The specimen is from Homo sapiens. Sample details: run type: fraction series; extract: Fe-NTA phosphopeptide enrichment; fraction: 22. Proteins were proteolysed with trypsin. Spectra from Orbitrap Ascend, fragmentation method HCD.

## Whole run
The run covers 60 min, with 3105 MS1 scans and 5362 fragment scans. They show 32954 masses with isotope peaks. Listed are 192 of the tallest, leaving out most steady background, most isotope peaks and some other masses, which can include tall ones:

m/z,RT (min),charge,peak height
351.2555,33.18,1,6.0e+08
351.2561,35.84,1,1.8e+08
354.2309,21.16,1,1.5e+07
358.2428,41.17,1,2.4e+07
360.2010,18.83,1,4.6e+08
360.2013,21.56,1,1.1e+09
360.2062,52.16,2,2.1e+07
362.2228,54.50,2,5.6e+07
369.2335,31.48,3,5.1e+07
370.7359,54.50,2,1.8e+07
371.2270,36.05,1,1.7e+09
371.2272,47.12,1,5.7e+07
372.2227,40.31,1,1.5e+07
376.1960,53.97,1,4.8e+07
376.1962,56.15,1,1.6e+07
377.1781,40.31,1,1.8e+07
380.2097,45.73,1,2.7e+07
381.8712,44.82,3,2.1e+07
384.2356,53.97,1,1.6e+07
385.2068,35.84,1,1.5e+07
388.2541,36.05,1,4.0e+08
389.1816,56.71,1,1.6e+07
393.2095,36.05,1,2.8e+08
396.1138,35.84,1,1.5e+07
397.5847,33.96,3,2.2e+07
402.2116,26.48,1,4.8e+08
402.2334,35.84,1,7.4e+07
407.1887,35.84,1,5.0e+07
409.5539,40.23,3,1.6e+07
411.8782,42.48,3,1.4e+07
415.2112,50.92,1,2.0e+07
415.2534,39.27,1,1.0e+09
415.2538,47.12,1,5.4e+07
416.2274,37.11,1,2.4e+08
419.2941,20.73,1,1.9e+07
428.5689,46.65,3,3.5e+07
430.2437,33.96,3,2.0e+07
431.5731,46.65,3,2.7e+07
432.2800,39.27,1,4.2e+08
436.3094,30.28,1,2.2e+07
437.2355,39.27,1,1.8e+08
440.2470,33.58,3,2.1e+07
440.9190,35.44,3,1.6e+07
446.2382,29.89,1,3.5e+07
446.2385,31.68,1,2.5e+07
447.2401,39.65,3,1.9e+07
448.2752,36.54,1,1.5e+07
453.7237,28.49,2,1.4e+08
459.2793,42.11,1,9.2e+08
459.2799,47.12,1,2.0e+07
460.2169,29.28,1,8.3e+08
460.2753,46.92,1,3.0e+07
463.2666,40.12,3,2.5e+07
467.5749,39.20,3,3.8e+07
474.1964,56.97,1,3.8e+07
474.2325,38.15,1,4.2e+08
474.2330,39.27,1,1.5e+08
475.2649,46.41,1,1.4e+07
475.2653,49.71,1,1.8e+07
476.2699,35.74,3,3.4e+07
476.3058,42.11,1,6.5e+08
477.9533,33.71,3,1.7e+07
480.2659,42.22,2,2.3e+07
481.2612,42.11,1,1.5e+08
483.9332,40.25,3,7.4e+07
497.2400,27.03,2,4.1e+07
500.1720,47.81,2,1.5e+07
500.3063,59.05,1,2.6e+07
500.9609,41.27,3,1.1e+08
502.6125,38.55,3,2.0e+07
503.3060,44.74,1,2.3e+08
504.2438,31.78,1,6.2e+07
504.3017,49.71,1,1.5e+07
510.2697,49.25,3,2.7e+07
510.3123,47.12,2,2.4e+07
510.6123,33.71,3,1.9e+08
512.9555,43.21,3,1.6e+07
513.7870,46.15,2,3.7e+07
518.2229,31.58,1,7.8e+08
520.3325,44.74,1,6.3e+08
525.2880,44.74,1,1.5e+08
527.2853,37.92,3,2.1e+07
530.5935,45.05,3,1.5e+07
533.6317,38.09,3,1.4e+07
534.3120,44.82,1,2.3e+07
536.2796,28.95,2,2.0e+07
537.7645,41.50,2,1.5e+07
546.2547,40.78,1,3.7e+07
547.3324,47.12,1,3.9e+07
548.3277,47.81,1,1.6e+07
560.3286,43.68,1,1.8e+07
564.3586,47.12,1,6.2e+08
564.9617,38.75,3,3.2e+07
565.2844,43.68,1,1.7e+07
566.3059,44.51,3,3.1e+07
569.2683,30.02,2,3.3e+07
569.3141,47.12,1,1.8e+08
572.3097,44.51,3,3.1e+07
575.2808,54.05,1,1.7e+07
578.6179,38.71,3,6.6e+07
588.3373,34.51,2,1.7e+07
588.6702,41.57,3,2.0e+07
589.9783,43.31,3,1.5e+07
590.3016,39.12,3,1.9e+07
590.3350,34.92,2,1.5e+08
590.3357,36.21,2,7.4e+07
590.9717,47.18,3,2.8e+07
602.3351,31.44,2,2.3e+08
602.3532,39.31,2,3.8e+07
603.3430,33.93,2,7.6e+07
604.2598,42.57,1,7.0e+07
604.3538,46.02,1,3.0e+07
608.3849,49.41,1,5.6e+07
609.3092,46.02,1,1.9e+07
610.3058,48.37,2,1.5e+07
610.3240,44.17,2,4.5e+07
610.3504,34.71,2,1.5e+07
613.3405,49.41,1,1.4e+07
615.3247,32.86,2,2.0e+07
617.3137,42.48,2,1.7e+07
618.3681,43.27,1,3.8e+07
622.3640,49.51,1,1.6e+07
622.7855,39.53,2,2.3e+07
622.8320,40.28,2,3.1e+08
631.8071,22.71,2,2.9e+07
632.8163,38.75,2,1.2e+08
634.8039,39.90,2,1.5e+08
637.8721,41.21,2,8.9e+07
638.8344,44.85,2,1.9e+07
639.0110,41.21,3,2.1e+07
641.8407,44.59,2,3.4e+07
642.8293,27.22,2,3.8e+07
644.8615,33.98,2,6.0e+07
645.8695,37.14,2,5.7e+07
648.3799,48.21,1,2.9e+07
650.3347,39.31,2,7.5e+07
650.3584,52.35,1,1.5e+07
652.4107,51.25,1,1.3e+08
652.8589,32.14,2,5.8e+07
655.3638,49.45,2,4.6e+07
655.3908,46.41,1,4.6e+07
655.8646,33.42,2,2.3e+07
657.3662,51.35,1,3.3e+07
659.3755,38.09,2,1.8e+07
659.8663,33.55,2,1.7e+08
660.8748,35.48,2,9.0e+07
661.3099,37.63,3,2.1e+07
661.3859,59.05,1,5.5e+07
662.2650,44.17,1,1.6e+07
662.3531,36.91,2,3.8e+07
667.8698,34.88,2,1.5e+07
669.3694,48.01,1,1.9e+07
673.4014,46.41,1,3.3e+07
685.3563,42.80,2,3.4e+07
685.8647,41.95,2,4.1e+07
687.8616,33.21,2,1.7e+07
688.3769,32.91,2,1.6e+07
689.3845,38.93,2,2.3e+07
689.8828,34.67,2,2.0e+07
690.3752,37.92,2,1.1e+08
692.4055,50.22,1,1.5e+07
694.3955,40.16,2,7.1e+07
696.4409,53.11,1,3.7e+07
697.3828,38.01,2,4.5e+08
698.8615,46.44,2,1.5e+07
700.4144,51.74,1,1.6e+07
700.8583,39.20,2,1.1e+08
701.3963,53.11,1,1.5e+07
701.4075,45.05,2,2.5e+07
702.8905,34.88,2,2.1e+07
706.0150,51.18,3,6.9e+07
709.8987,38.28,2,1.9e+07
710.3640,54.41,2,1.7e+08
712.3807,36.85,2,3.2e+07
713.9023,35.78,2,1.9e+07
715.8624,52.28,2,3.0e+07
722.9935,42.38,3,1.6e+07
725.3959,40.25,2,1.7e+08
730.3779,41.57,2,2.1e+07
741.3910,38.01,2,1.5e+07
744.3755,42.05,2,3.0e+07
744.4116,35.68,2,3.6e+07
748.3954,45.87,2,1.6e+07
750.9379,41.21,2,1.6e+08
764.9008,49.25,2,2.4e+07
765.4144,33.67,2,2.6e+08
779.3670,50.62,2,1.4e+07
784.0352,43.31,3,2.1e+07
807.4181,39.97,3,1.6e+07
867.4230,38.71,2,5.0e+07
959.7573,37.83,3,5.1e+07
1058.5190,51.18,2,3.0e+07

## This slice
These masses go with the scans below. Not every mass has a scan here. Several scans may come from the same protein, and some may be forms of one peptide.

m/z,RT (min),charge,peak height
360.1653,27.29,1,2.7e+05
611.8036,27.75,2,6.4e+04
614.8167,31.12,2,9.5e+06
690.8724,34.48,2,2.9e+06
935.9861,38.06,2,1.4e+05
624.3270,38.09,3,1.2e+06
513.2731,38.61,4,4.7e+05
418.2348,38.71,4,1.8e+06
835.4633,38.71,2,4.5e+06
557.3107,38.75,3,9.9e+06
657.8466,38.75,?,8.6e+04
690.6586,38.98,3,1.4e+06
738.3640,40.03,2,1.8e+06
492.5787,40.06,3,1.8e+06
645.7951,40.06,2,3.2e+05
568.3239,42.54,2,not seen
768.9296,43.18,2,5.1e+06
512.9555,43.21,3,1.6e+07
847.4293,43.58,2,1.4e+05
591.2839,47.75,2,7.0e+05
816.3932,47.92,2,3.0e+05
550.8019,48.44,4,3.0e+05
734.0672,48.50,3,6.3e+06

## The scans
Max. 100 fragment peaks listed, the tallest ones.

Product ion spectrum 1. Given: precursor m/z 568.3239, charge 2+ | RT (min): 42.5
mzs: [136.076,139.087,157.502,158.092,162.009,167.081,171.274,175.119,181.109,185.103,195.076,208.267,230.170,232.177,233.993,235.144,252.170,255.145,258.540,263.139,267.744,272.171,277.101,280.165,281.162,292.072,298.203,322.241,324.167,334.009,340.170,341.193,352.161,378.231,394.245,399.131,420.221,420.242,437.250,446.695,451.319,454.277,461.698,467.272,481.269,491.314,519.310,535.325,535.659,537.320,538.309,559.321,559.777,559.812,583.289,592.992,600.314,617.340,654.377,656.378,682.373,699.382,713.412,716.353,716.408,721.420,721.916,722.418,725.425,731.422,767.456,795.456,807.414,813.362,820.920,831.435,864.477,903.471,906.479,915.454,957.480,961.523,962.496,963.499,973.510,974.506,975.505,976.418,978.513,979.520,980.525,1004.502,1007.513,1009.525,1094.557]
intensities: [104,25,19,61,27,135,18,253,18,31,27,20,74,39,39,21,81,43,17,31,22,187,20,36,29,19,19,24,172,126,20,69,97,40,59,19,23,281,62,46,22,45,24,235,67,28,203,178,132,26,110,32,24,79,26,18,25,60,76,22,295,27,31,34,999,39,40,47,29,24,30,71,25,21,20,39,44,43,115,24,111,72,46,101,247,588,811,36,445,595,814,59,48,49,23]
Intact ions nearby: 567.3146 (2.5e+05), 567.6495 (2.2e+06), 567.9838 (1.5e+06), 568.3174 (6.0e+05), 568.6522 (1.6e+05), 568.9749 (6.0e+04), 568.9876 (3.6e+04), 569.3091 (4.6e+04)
Suggested sequence: [+304.2071]-DVYLS[-18.0106]PR
Est. probability: 90%
Source protein: RNA-binding motif protein, X chromosome (RBMX, P38159) (or a close relative)
Annotated peaks: 175.12: y1, 272.17: y2, 341.19: y3, 454.28: y4, 617.34: y5, 716.41: y6, 420.24: b1, 519.31: b2, 682.37: b3, 795.46: b4, 864.48: b5, 961.52: b6, 158.09: y1-NH3, 255.15: y2-NH3, 324.17: y3-NH3, 437.25: y4-NH3, 600.31: y5-NH3, 699.38: y6-NH3, 491.31: a2, 654.38: a3, 767.46: a4, 559.32: prec-H2O^2+, 559.81: prec-NH3^2+, 280.17: int. LS[-18.0106]P, 136.08: imm(Y)

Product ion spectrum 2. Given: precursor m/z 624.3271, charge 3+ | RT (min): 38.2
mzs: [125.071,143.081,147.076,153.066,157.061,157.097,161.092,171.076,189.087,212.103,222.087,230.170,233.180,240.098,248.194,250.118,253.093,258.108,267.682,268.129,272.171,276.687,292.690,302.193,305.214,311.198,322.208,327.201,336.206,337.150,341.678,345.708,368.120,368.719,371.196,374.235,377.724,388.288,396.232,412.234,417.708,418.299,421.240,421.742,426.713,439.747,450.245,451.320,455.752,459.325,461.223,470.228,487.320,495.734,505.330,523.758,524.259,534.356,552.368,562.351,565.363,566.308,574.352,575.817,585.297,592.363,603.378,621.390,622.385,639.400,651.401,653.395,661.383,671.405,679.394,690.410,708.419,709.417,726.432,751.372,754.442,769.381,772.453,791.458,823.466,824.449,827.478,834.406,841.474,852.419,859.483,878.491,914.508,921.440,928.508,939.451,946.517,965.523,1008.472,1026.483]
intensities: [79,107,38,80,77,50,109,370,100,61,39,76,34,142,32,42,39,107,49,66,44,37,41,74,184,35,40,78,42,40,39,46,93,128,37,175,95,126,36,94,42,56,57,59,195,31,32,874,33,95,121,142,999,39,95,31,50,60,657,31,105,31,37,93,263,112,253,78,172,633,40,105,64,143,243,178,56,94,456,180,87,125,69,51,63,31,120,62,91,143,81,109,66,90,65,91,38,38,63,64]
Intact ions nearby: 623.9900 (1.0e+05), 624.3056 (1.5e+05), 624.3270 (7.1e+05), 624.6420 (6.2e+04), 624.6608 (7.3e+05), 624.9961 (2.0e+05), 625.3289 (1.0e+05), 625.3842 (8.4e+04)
Suggested sequence: [+304.2071]-S[+79.9663]LPSTSSTSSTK[+304.2071]
Est. probability: 99%
Source protein: Nuclear factor 1 A-type (NFIA, Q12857)
Annotated peaks: 451.32: y1, 552.37: y2, 276.69: y2^2+, 639.40: y3, 726.43: y4, 827.48: y5, 914.51: y6, 585.30: b2, 769.38: b4, 534.36: y2-H2O, 267.68: y2-H2O^2+, 621.39: y3-H2O, 311.20: y3-H2O^2+, 708.42: y4-H2O, 487.32: b2-H3PO4, 671.41: b4-H3PO4, 751.37: b4-H2O, 772.45: b5-H3PO4, 852.42: b5-H2O, 859.48: b6-H3PO4, 939.45: b6-H2O, 946.52: b7-H3PO4, 1026.48: b7-H2O, 161.09: int. ST-CO, 171.08: int. ST-H2O, 189.09: int. ST, 305.21: cleaved tag

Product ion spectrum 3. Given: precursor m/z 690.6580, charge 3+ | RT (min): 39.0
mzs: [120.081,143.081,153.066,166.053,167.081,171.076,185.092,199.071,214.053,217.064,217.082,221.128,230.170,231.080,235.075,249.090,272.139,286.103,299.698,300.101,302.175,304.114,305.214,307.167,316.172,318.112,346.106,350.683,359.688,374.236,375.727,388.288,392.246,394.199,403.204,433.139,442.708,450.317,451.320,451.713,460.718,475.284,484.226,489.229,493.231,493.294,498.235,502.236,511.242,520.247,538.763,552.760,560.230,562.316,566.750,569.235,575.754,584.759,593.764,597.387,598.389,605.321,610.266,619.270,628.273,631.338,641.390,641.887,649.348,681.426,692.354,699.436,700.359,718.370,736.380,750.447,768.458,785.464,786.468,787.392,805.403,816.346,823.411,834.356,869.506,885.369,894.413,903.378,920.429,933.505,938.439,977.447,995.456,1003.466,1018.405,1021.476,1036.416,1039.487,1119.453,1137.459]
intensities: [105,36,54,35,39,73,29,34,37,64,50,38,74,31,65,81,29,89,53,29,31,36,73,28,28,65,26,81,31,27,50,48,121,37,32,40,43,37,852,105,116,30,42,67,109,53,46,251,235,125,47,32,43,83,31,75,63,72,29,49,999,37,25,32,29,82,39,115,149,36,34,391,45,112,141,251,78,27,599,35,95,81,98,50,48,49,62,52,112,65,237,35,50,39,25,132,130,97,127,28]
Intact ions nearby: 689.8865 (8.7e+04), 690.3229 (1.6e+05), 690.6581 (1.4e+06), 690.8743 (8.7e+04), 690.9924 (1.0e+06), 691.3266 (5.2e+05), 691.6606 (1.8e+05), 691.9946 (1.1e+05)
Suggested sequence: [+304.2071]-STS[+79.9663]SSSDTM[+15.9949]STFK[+304.2071]
Est. probability: 80%
Could also be: [+304.2071]-STSS[+79.9663]SSDTM[+15.9949]STFK[+304.2071] - 15%
Localization is not certain.
Source protein: SLIT-ROBO Rho GTPase-activating protein 1 (SRGAP1, Q7Z6B7)
Annotated peaks, taking the likeliest candidate: 451.32: y1, 598.39: y2, 299.70: y2^2+, 699.44: y3, 786.47: y4, 933.51: y5, 392.25: b1, 493.29: b2, 834.36: b5, 1036.42: b7, 1137.46: b8, 681.43: y3-H2O, 768.46: y4-H2O, 869.51: y5-CH4SO, 475.28: b2-H2O, 562.32: b3-H3PO4, 649.35: b4-H3PO4, 736.38: b5-H3PO4, 816.35: b5-H2O, 823.41: b6-H3PO4, 903.38: b6-H2O, 938.44: b7-H3PO4, 1018.41: b7-H2O, 1039.49: b8-H3PO4, 1119.45: b8-H2O, 199.07: int. DT-H2O, 217.06: int. M[+15.9949]S-H2O, 217.08: int. DT, 231.08: int. TM[+15.9949]-H2O, 235.08: int. M[+15.9949]S, 249.09: int. TM[+15.9949], 286.10: int. SDT-H2O, 304.11: int. SDT, 120.08: imm(F), 305.21: cleaved tag

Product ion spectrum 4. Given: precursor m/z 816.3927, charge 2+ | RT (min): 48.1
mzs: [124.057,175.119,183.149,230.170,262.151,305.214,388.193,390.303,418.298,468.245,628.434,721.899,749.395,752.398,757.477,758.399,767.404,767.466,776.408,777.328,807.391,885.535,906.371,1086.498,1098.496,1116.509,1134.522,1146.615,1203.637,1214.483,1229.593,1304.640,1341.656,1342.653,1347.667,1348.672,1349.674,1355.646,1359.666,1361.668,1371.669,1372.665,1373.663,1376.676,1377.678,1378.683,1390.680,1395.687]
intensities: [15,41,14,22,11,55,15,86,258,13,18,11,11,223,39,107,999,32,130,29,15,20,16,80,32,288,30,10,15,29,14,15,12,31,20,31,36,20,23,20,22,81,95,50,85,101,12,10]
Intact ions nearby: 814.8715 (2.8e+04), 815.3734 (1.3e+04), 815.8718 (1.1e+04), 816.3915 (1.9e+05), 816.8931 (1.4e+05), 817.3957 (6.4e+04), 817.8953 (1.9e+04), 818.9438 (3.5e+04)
Suggested sequence: [+304.2071]-LPLEQC[+57.0215]TGS[+79.9663]SR
Est. probability: 90%
Could also be: [+304.2071]-LPLEQC[+57.0215]TGSS[+79.9663]R - 5%
Localization is not certain.
Source protein: Cadherin EGF LAG seven-pass G-type receptor 2 (CELSR2, Q9HCU4)
Annotated peaks, taking the likeliest candidate: 175.12: y1, 262.15: y2, 1214.48: y10, 418.30: b1, 628.43: b3, 757.48: b4, 885.54: b5, 1146.62: b7, 1203.64: b8, 388.19: y4-H3PO4, 777.33: y7-H3PO4, 906.37: y8-H3PO4, 1116.51: y10-H3PO4, 390.30: a1, 767.40: prec-H3PO4^2+, 807.39: prec-H2O^2+, 468.25: int. PLEQ, 305.21: cleaved tag

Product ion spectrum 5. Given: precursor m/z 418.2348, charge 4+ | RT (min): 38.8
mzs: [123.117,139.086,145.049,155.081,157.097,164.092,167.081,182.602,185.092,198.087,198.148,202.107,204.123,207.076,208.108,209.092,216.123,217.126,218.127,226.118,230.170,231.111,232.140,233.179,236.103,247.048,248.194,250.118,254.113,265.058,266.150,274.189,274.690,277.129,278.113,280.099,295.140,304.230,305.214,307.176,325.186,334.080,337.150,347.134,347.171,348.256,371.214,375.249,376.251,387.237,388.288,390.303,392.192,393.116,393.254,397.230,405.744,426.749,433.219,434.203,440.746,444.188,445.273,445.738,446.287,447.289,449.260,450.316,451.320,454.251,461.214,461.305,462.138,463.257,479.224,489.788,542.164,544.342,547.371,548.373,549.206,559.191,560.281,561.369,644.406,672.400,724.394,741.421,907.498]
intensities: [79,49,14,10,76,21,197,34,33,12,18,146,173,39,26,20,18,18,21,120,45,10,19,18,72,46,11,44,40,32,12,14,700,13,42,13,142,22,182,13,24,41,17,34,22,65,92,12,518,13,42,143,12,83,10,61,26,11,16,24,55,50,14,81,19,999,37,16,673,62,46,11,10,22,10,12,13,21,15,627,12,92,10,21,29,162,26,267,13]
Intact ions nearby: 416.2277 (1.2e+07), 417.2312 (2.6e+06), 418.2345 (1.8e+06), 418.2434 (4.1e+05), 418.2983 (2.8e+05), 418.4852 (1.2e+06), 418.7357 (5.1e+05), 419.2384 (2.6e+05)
Suggested sequence: [+304.2071]-AAPQS[+79.9663]PSVPK[+304.2071]
Est. probability: 98%
Source protein: Nuclear pore complex protein Nup155 (NUP155, O75694)
Annotated peaks: 451.32: y1, 548.37: y2, 274.69: y2^2+, 376.25: b1, 447.29: b2, 544.34: b3, 672.40: b4, 741.42: b5-H3PO4, 348.26: a1, 644.41: a4, 157.10: int. PS-CO, 167.08: int. PS-H2O, 185.09: int. PS, 226.12: int. PQ, 247.05: int. S[+79.9663]P-H2O, 265.06: int. S[+79.9663]P, 393.12: int. PQS[+79.9663], 305.21: cleaved tag

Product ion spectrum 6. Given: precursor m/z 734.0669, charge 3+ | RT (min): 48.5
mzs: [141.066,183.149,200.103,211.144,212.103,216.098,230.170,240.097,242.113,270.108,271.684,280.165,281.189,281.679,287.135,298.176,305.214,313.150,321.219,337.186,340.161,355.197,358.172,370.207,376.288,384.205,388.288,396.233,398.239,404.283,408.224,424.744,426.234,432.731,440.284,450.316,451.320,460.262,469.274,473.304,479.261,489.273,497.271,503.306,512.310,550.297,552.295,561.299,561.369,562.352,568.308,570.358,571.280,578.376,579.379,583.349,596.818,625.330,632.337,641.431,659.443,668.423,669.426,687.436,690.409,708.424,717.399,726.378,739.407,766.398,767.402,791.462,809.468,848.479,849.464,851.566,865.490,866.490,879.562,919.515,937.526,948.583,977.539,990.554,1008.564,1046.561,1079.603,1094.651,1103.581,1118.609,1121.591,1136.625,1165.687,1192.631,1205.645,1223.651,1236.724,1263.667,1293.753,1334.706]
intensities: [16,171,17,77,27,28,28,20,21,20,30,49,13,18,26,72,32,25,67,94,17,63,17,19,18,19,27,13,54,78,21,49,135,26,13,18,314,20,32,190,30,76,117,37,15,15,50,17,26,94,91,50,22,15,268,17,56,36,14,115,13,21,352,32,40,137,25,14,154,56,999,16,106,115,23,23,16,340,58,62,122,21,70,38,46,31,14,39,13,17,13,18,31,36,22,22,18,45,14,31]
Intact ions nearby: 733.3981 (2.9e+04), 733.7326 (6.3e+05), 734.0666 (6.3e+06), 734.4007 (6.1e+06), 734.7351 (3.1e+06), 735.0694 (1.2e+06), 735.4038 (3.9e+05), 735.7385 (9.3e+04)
Suggested sequence: [+304.2071]-VS[+79.9663]PVPLSGAAAGTEQK[+304.2071]
Est. probability: 99%
Source protein: Zinc finger protein 462 (ZNF462, Q96JM2)
Annotated peaks: 451.32: y1, 579.38: y2, 708.42: y3, 809.47: y4, 866.49: y5, 937.53: y6, 1008.56: y7, 1079.60: y8, 1136.63: y9, 1223.65: y10, 717.40: y12^2+, 404.28: b1, 571.28: b2, 767.40: b4, 977.54: b6, 1121.59: b8, 1192.63: b9, 1263.67: b10, 1334.71: b11, 561.37: y2-H2O, 562.35: y2-NH3, 281.68: y2-NH3^2+, 690.41: y3-H2O, 791.46: y4-H2O, 396.23: y4-H2O^2+, 848.48: y5-H2O, 849.46: y5-NH3, 424.74: y5-H2O^2+, 919.52: y6-H2O, 460.26: y6-H2O^2+, 990.55: y7-H2O, 1118.61: y9-H2O, 1205.65: y10-H2O, 473.30: b2-H3PO4, 570.36: b3-H3PO4, 669.43: b4-H3PO4, 879.56: b6-H3PO4, 1046.56: b7-H2O, 1103.58: b8-H2O, 1094.65: b9-H3PO4, 1165.69: b10-H3PO4, 1236.72: b11-H3PO4, 1293.75: b12-H3PO4, 376.29: a1, 739.41: a4, 183.15: int. PL-CO, 200.10: int. GAA, 211.14: int. PL, 216.10: int. SGA, 280.17: int. PLS-H2O, 287.14: int. SGAA, 298.18: int. PLS, 355.20: int. PLSG, 426.23: int. PLSGA, 497.27: int. PLSGAA, 305.21: cleaved tag

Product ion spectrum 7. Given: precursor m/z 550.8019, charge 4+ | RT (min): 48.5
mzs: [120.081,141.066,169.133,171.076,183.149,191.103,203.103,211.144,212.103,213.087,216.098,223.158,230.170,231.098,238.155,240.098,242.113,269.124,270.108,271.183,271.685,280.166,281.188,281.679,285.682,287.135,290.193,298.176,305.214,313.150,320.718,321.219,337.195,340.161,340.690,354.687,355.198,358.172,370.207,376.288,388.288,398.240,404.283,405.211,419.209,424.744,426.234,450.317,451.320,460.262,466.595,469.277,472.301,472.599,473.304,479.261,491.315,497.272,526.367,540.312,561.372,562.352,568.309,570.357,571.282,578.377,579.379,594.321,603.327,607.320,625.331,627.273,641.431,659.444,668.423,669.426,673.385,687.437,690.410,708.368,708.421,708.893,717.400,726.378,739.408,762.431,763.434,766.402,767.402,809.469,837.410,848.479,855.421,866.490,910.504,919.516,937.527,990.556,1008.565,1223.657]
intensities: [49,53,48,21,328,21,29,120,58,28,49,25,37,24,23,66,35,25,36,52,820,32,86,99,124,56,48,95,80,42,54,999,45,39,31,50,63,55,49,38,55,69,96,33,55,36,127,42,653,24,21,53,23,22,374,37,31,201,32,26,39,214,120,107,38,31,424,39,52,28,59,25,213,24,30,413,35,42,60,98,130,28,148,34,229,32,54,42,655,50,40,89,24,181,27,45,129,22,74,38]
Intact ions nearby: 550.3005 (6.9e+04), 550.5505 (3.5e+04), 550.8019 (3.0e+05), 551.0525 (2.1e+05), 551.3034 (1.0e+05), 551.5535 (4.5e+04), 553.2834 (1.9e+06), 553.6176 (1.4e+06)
The same neutral mass as scan 6, in a different charge state and at about the same time. The peaks in common include that scan's y2, y3, y4, y5, y6, y7, y10 and y12^2+.
Suggested sequence: [+304.2071]-VS[+79.9663]PVPLSGAAAGTEQK[+304.2071]
Est. probability: 99%
Source protein: Zinc finger protein 462 (ZNF462, Q96JM2)
Annotated peaks: 451.32: y1, 579.38: y2, 290.19: y2^2+, 708.42: y3, 809.47: y4, 866.49: y5, 937.53: y6, 1008.57: y7, 1223.66: y10, 717.40: y12^2+, 404.28: b1, 571.28: b2, 767.40: b4, 561.37: y2-H2O, 562.35: y2-NH3, 281.68: y2-NH3^2+, 690.41: y3-H2O, 848.48: y5-H2O, 424.74: y5-H2O^2+, 919.52: y6-H2O, 460.26: y6-H2O^2+, 990.56: y7-H2O, 603.33: y10-H2O^2+, 708.89: y12-NH3^2+, 473.30: b2-H3PO4, 570.36: b3-H3PO4, 669.43: b4-H3PO4, 376.29: a1, 739.41: a4, 183.15: int. PL-CO, 203.10: int. TE-CO, 211.14: int. PL, 213.09: int. TE-H2O, 216.10: int. SGA, 231.10: int. TE, 280.17: int. PLS-H2O, 287.14: int. SGAA, 298.18: int. PLS, 355.20: int. PLSG, 426.23: int. PLSGA, 497.27: int. PLSGAA, 305.21: cleaved tag

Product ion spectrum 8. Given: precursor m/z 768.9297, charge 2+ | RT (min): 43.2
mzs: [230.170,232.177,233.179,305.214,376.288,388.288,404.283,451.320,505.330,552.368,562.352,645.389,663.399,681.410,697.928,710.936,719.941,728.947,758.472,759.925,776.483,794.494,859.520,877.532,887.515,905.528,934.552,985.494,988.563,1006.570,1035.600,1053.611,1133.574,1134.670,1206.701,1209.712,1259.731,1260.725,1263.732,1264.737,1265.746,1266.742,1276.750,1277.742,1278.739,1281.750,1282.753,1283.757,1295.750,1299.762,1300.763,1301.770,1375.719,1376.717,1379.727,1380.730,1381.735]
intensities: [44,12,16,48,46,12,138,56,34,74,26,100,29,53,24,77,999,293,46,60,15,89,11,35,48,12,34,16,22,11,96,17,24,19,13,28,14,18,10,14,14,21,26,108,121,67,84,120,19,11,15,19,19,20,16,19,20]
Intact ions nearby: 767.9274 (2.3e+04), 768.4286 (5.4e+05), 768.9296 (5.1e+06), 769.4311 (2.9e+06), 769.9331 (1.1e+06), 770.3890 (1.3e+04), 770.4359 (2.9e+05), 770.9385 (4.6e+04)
Suggested sequence: [+304.2071]-VTGT[+79.9663]LETK[+304.2071]
Est. probability: 99%
Source protein: Non-selective voltage-gated ion channel VDAC2 (VDAC2, P45880)
Annotated peaks: 451.32: y1, 552.37: y2, 681.41: y3, 794.49: y4, 1133.57: y7, 404.28: b1, 505.33: b2, 562.35: b3, 985.49: b6, 663.40: y3-H2O, 776.48: y4-H2O, 877.53: y5-H3PO4, 934.55: y6-H3PO4, 1035.60: y7-H3PO4, 645.39: b4-H3PO4, 758.47: b5-H3PO4, 887.52: b6-H3PO4, 988.56: b7-H3PO4, 376.29: a1, 719.94: prec-H3PO4^2+, 759.93: prec-H2O^2+, 305.21: cleaved tag

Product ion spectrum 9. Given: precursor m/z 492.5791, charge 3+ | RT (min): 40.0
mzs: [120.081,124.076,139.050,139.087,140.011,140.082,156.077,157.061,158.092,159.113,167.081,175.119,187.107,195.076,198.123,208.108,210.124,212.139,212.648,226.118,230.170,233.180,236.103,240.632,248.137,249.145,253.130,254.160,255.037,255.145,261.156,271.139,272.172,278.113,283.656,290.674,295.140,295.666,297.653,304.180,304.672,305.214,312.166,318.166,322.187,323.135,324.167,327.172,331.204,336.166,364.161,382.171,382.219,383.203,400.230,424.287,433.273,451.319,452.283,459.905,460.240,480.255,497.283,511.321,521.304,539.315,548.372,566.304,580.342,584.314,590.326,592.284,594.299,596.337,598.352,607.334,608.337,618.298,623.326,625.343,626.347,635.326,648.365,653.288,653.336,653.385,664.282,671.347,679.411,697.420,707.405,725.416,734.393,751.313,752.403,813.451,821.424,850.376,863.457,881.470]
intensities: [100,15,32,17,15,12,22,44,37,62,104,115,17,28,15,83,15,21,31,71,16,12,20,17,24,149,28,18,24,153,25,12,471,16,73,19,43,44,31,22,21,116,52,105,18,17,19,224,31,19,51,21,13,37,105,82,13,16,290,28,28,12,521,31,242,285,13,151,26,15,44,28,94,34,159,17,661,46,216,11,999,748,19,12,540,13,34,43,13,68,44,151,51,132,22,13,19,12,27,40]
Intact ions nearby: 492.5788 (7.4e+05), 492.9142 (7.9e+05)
Suggested sequence: [+304.2071]-FSSVSS[+79.9663]PQPR
Est. probability: 99%
Source protein: NHS-like protein 3 (NHSL3, Q9P206)
Annotated peaks: 175.12: y1, 272.17: y2, 400.23: y3, 497.28: y4, 249.15: y4^2+, 664.28: y5, 751.31: y6, 850.38: y7, 452.28: b1, 539.32: b2, 626.35: b3, 725.42: b4, 158.09: y1-NH3, 254.16: y2-H2O, 255.15: y2-NH3, 382.22: y3-H2O, 383.20: y3-NH3, 480.26: y4-NH3, 240.63: y4-NH3^2+, 566.30: y5-H3PO4, 283.66: y5-H3PO4^2+, 653.34: y6-H3PO4, 327.17: y6-H3PO4^2+, 752.40: y7-H3PO4, 521.30: b2-H2O, 608.34: b3-H2O, 707.41: b4-H2O, 881.47: b6-H3PO4, 424.29: a1, 511.32: a2, 598.35: a3, 697.42: a4, 159.11: int. SV-CO, 187.11: int. SV, 198.12: int. PQ-CO, 226.12: int. PQ, 255.04: int. SS[+79.9663], 120.08: imm(F), 305.21: cleaved tag

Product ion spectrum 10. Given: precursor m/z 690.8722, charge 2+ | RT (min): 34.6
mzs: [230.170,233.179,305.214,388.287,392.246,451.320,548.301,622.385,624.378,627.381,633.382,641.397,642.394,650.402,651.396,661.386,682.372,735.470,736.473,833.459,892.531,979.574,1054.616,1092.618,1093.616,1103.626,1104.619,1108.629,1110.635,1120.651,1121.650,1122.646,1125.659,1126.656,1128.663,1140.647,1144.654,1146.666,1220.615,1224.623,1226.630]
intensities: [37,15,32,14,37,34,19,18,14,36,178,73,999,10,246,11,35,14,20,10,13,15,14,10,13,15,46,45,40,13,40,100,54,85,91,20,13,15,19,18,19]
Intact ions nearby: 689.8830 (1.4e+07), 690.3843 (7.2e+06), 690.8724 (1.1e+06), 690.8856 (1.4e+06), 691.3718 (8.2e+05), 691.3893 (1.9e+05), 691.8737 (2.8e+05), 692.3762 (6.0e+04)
Suggested sequence: [+304.2071]-SSS[+79.9663]LGNK[+304.2071]
Est. probability: 45%
Could also be: [+304.2071]-SS[+79.9663]SLGNK[+304.2071] - 40%
Localization is not certain.
Source protein: Serine/threonine-protein kinase WNK1 (WNK1, Q9H4A3) (or a close relative)
Annotated peaks, taking the likeliest candidate: 451.32: y1, 622.39: y3, 735.47: y4, 392.25: b1, 548.30: b3-H3PO4, 661.39: b4-H3PO4, 682.37: prec-NH3^2+, 305.21: cleaved tag

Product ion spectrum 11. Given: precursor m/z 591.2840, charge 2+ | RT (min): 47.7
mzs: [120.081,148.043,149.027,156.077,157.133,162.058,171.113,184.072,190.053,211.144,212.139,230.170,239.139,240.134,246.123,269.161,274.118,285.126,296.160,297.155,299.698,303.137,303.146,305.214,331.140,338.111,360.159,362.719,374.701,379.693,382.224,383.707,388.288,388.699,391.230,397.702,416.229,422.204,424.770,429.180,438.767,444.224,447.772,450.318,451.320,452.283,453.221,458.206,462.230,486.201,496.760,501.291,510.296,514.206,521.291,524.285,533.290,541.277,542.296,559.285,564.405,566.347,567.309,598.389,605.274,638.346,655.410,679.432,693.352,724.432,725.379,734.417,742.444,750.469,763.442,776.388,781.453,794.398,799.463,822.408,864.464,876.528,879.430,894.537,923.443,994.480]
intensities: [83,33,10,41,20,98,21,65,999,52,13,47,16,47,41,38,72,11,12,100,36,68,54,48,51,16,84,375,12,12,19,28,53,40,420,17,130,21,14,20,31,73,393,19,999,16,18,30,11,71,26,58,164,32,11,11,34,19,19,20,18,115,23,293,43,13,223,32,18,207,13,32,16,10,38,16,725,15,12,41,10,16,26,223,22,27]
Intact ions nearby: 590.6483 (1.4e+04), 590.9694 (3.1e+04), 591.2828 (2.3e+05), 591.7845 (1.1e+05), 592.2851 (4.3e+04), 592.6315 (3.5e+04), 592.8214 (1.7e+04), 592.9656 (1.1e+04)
Suggested sequence: [+42.0106]-M[+15.9949]LGS[+79.9663]GFK[+304.2071]
Est. probability: 99%
Source protein: IST1 homolog (IST1, P53990)
Annotated peaks: 451.32: y1, 598.39: y2, 655.41: y3, 822.41: y4, 879.43: y5, 496.76: y6^2+, 190.05: b1, 303.14: b2, 360.16: b3, 724.43: y4-H3PO4, 362.72: y4-H3PO4^2+, 781.45: y5-H3PO4, 391.23: y5-H3PO4^2+, 894.54: y6-H3PO4, 447.77: y6-H3PO4^2+, 239.14: b2-CH4SO, 285.13: b2-H2O, 296.16: b3-CH4SO, 429.18: b4-H3PO4, 486.20: b5-H3PO4, 162.06: a1, 542.30: prec-H3PO4^2+, 559.29: prec-CH4SO^2+, 171.11: int. LG, 338.11: int. LGS[+79.9663], 120.08: imm(F), 305.21: cleaved tag

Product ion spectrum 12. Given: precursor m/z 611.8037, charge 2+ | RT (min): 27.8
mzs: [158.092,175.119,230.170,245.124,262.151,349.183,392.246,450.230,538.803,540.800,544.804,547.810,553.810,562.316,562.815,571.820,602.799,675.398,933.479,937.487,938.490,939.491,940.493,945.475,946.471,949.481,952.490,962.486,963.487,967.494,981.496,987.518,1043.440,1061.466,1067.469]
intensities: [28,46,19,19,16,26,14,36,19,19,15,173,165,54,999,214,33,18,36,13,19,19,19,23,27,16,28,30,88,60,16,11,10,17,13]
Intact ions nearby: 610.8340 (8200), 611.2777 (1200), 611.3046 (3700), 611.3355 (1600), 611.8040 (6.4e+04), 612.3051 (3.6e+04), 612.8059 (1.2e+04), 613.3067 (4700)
Suggested sequence: [+304.2071]-SS[+79.9663]TLTSSR
Est. probability: 55%
Could also be: [+304.2071]-SST[+79.9663]LTSSR - 40%
Localization is not certain.
Source protein: Tyrosine-protein kinase ABL1 (ABL1, P00519)
Annotated peaks, taking the likeliest candidate: 175.12: y1, 262.15: y2, 349.18: y3, 450.23: y4, 392.25: b1, 158.09: y1-NH3, 245.12: y2-NH3, 562.32: b3-H3PO4, 675.40: b4-H3PO4, 562.82: prec-H3PO4^2+, 602.80: prec-H2O^2+

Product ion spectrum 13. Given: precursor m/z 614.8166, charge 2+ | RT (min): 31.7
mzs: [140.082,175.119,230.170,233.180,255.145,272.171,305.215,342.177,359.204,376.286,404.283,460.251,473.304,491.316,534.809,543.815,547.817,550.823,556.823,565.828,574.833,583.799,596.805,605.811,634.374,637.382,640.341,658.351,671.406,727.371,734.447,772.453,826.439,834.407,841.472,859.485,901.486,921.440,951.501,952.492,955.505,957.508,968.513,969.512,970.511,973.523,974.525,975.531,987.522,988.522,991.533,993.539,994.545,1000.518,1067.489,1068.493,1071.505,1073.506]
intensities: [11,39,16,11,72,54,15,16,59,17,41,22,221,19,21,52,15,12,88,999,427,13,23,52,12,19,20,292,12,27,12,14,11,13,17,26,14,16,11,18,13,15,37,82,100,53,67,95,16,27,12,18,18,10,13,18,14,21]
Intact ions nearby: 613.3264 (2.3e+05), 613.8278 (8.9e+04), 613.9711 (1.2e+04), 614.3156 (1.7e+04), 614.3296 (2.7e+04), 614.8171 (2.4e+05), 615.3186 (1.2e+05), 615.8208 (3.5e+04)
Suggested sequence: [+304.2071]-VS[+79.9663]PTTSPR
Est. probability: 90%
Source protein: GAS2-like protein 1 (GAS2L1, Q99501)
Annotated peaks: 175.12: y1, 272.17: y2, 359.20: y3, 460.25: y4, 658.35: y6, 404.28: b1, 255.15: y2-NH3, 342.18: y3-NH3, 727.37: y7-H3PO4, 473.30: b2-H3PO4, 671.41: b4-H3PO4, 772.45: b5-H3PO4, 859.49: b6-H3PO4, 376.29: a1, 640.34: a3, 565.83: prec-H3PO4^2+, 605.81: prec-H2O^2+, 305.22: cleaved tag

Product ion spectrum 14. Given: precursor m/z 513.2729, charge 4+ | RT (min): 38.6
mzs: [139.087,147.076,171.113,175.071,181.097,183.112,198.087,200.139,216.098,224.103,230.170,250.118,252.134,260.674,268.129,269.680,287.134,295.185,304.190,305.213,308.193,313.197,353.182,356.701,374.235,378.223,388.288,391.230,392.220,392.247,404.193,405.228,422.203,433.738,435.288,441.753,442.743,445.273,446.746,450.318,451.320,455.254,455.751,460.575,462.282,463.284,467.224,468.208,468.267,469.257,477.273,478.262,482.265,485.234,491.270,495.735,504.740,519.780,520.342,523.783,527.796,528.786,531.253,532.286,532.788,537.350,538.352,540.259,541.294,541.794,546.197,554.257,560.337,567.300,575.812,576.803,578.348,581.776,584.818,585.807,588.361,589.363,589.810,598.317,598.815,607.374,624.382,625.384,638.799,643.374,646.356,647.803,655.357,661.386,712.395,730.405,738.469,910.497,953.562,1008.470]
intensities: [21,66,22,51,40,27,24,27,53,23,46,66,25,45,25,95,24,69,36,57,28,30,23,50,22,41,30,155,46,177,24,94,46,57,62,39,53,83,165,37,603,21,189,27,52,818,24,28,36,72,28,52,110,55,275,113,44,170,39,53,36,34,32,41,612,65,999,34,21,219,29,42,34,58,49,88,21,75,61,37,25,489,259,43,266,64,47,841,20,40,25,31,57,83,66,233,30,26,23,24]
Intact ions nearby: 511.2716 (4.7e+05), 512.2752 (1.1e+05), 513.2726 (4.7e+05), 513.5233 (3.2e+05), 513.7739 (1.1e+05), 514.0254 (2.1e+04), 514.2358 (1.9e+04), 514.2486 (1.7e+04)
Suggested sequence: [+304.2071]-SAPTS[+79.9663]PTATNISSK[+304.2071]
Est. probability: 95%
Source protein: Inactive tyrosine-protein kinase PEAK1 (PEAK1, Q9H792)
Annotated peaks: 451.32: y1, 538.35: y2, 269.68: y2^2+, 625.38: y3, 313.20: y3^2+, 738.47: y4, 953.56: y6, 392.25: b1, 463.28: b2, 560.34: b3, 661.39: b4, 520.34: y2-H2O, 260.67: y2-H2O^2+, 607.37: y3-H2O, 304.19: y3-H2O^2+, 445.27: b2-H2O, 643.37: b4-H2O, 730.41: b5-H3PO4, 1008.47: b7-H2O, 435.29: a2, 147.08: int. SS-CO, 175.07: int. SS, 198.09: int. TN-H2O, 216.10: int. TN, 287.13: int. ATN, 485.23: int. PTATN, 598.32: int. PTATNI, 305.21: cleaved tag

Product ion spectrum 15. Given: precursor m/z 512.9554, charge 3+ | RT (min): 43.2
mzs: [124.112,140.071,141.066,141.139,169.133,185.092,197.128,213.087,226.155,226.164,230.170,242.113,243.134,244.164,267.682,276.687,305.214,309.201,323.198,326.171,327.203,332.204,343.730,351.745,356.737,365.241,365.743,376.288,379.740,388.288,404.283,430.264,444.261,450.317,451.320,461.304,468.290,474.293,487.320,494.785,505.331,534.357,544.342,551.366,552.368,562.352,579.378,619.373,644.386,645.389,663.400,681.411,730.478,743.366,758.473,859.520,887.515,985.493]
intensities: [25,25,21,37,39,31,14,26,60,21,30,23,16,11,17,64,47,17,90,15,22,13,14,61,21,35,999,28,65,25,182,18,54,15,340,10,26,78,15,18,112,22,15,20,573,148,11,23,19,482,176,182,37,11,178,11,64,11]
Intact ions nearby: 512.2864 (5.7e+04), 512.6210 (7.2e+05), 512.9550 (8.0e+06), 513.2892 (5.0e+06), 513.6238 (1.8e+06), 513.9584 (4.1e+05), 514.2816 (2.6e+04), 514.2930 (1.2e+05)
The same neutral mass as scan 8, at another charge and at about the same time. Shared peaks include scan 8's b1, b2, b3, b6, y1, y2 and y3.
Suggested sequence: [+304.2071]-VTGT[+79.9663]LETK[+304.2071]
Est. probability: 98%
Source protein: Non-selective voltage-gated ion channel VDAC2 (VDAC2, P45880)
Annotated peaks: 451.32: y1, 226.16: y1^2+, 552.37: y2, 276.69: y2^2+, 681.41: y3, 404.28: b1, 505.33: b2, 562.35: b3, 743.37: b4, 985.49: b6, 267.68: y2-H2O^2+, 663.40: y3-H2O, 332.20: y3-H2O^2+, 487.32: b2-H2O, 544.34: b3-H2O, 645.39: b4-H3PO4, 758.47: b5-H3PO4, 887.52: b6-H3PO4, 376.29: a1, 534.36: a3, 243.13: int. LE, 305.21: cleaved tag

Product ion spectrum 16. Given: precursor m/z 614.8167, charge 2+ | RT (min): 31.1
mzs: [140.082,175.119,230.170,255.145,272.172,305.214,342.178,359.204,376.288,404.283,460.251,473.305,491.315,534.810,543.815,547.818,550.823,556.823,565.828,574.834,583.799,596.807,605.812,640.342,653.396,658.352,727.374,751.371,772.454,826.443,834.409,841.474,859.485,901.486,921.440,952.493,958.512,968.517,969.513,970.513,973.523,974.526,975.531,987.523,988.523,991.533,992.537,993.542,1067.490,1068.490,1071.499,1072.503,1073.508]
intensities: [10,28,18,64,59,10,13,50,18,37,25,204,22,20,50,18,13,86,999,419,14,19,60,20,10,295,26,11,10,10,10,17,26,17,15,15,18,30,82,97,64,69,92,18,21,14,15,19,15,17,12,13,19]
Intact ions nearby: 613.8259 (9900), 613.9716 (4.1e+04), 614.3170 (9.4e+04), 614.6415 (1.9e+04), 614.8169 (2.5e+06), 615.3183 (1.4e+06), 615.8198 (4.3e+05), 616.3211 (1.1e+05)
Same precursor as scan 13. The peaks in common include scan 13's b1, y1, y2, y3, y4 and y6.
Suggested sequence: [+304.2071]-VS[+79.9663]PTTSPR
Est. probability: 90%
Source protein: GAS2-like protein 1 (GAS2L1, Q99501)
Annotated peaks: 175.12: y1, 272.17: y2, 359.20: y3, 460.25: y4, 658.35: y6, 404.28: b1, 255.15: y2-NH3, 342.18: y3-NH3, 727.37: y7-H3PO4, 473.31: b2-H3PO4, 751.37: b4-H2O, 772.45: b5-H3PO4, 859.49: b6-H3PO4, 376.29: a1, 640.34: a3, 565.83: prec-H3PO4^2+, 605.81: prec-H2O^2+, 305.21: cleaved tag

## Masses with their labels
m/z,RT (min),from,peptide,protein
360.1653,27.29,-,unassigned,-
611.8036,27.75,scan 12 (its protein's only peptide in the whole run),[+304.2071]-SS[+79.9663]TLTSSR (site uncertain),ABL1 (rests on one peptide)
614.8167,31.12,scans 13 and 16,[+304.2071]-VS[+79.9663]PTTSPR,GAS2L1
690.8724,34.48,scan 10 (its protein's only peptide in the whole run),[+304.2071]-SSS[+79.9663]LGNK[+304.2071] (site uncertain),WNK1 (or a close relative) (rests on one peptide)
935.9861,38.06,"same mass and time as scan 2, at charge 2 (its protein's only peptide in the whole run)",[+304.2071]-S[+79.9663]LPSTSSTSSTK[+304.2071],NFIA (rests on one peptide)
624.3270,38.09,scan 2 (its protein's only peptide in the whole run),[+304.2071]-S[+79.9663]LPSTSSTSSTK[+304.2071],NFIA (rests on one peptide)
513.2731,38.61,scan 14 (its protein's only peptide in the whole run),[+304.2071]-SAPTS[+79.9663]PTATNISSK[+304.2071],PEAK1 (rests on one peptide)
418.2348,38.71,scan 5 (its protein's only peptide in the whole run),[+304.2071]-AAPQS[+79.9663]PSVPK[+304.2071],NUP155 (rests on one peptide)
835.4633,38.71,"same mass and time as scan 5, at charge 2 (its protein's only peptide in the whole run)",[+304.2071]-AAPQS[+79.9663]PSVPK[+304.2071],NUP155 (rests on one peptide)
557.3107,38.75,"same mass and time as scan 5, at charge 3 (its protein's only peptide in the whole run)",[+304.2071]-AAPQS[+79.9663]PSVPK[+304.2071],NUP155 (rests on one peptide)
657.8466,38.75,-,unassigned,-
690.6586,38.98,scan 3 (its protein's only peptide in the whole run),[+304.2071]-STS[+79.9663]SSSDTM[+15.9949]STFK[+304.2071] (site uncertain),SRGAP1 (rests on one peptide)
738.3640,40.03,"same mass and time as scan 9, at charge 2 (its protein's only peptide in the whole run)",[+304.2071]-FSSVSS[+79.9663]PQPR,NHSL3 (rests on one peptide)
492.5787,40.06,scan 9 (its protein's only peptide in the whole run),[+304.2071]-FSSVSS[+79.9663]PQPR,NHSL3 (rests on one peptide)
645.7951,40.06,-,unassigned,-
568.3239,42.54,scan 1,[+304.2071]-DVYLS[-18.0106]PR,RBMX (or a close relative)
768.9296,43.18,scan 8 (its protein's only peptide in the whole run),[+304.2071]-VTGT[+79.9663]LETK[+304.2071],VDAC2 (rests on one peptide)
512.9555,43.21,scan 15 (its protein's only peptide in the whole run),[+304.2071]-VTGT[+79.9663]LETK[+304.2071],VDAC2 (rests on one peptide)
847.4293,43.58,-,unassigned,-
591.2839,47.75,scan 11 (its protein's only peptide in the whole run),[+42.0106]-M[+15.9949]LGS[+79.9663]GFK[+304.2071],IST1 (rests on one peptide)
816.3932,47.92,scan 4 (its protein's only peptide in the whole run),[+304.2071]-LPLEQC[+57.0215]TGS[+79.9663]SR (site uncertain),CELSR2 (rests on one peptide)
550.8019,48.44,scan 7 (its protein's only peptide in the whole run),[+304.2071]-VS[+79.9663]PVPLSGAAAGTEQK[+304.2071],ZNF462 (rests on one peptide)
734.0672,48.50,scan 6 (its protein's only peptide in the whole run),[+304.2071]-VS[+79.9663]PVPLSGAAAGTEQK[+304.2071],ZNF462 (rests on one peptide)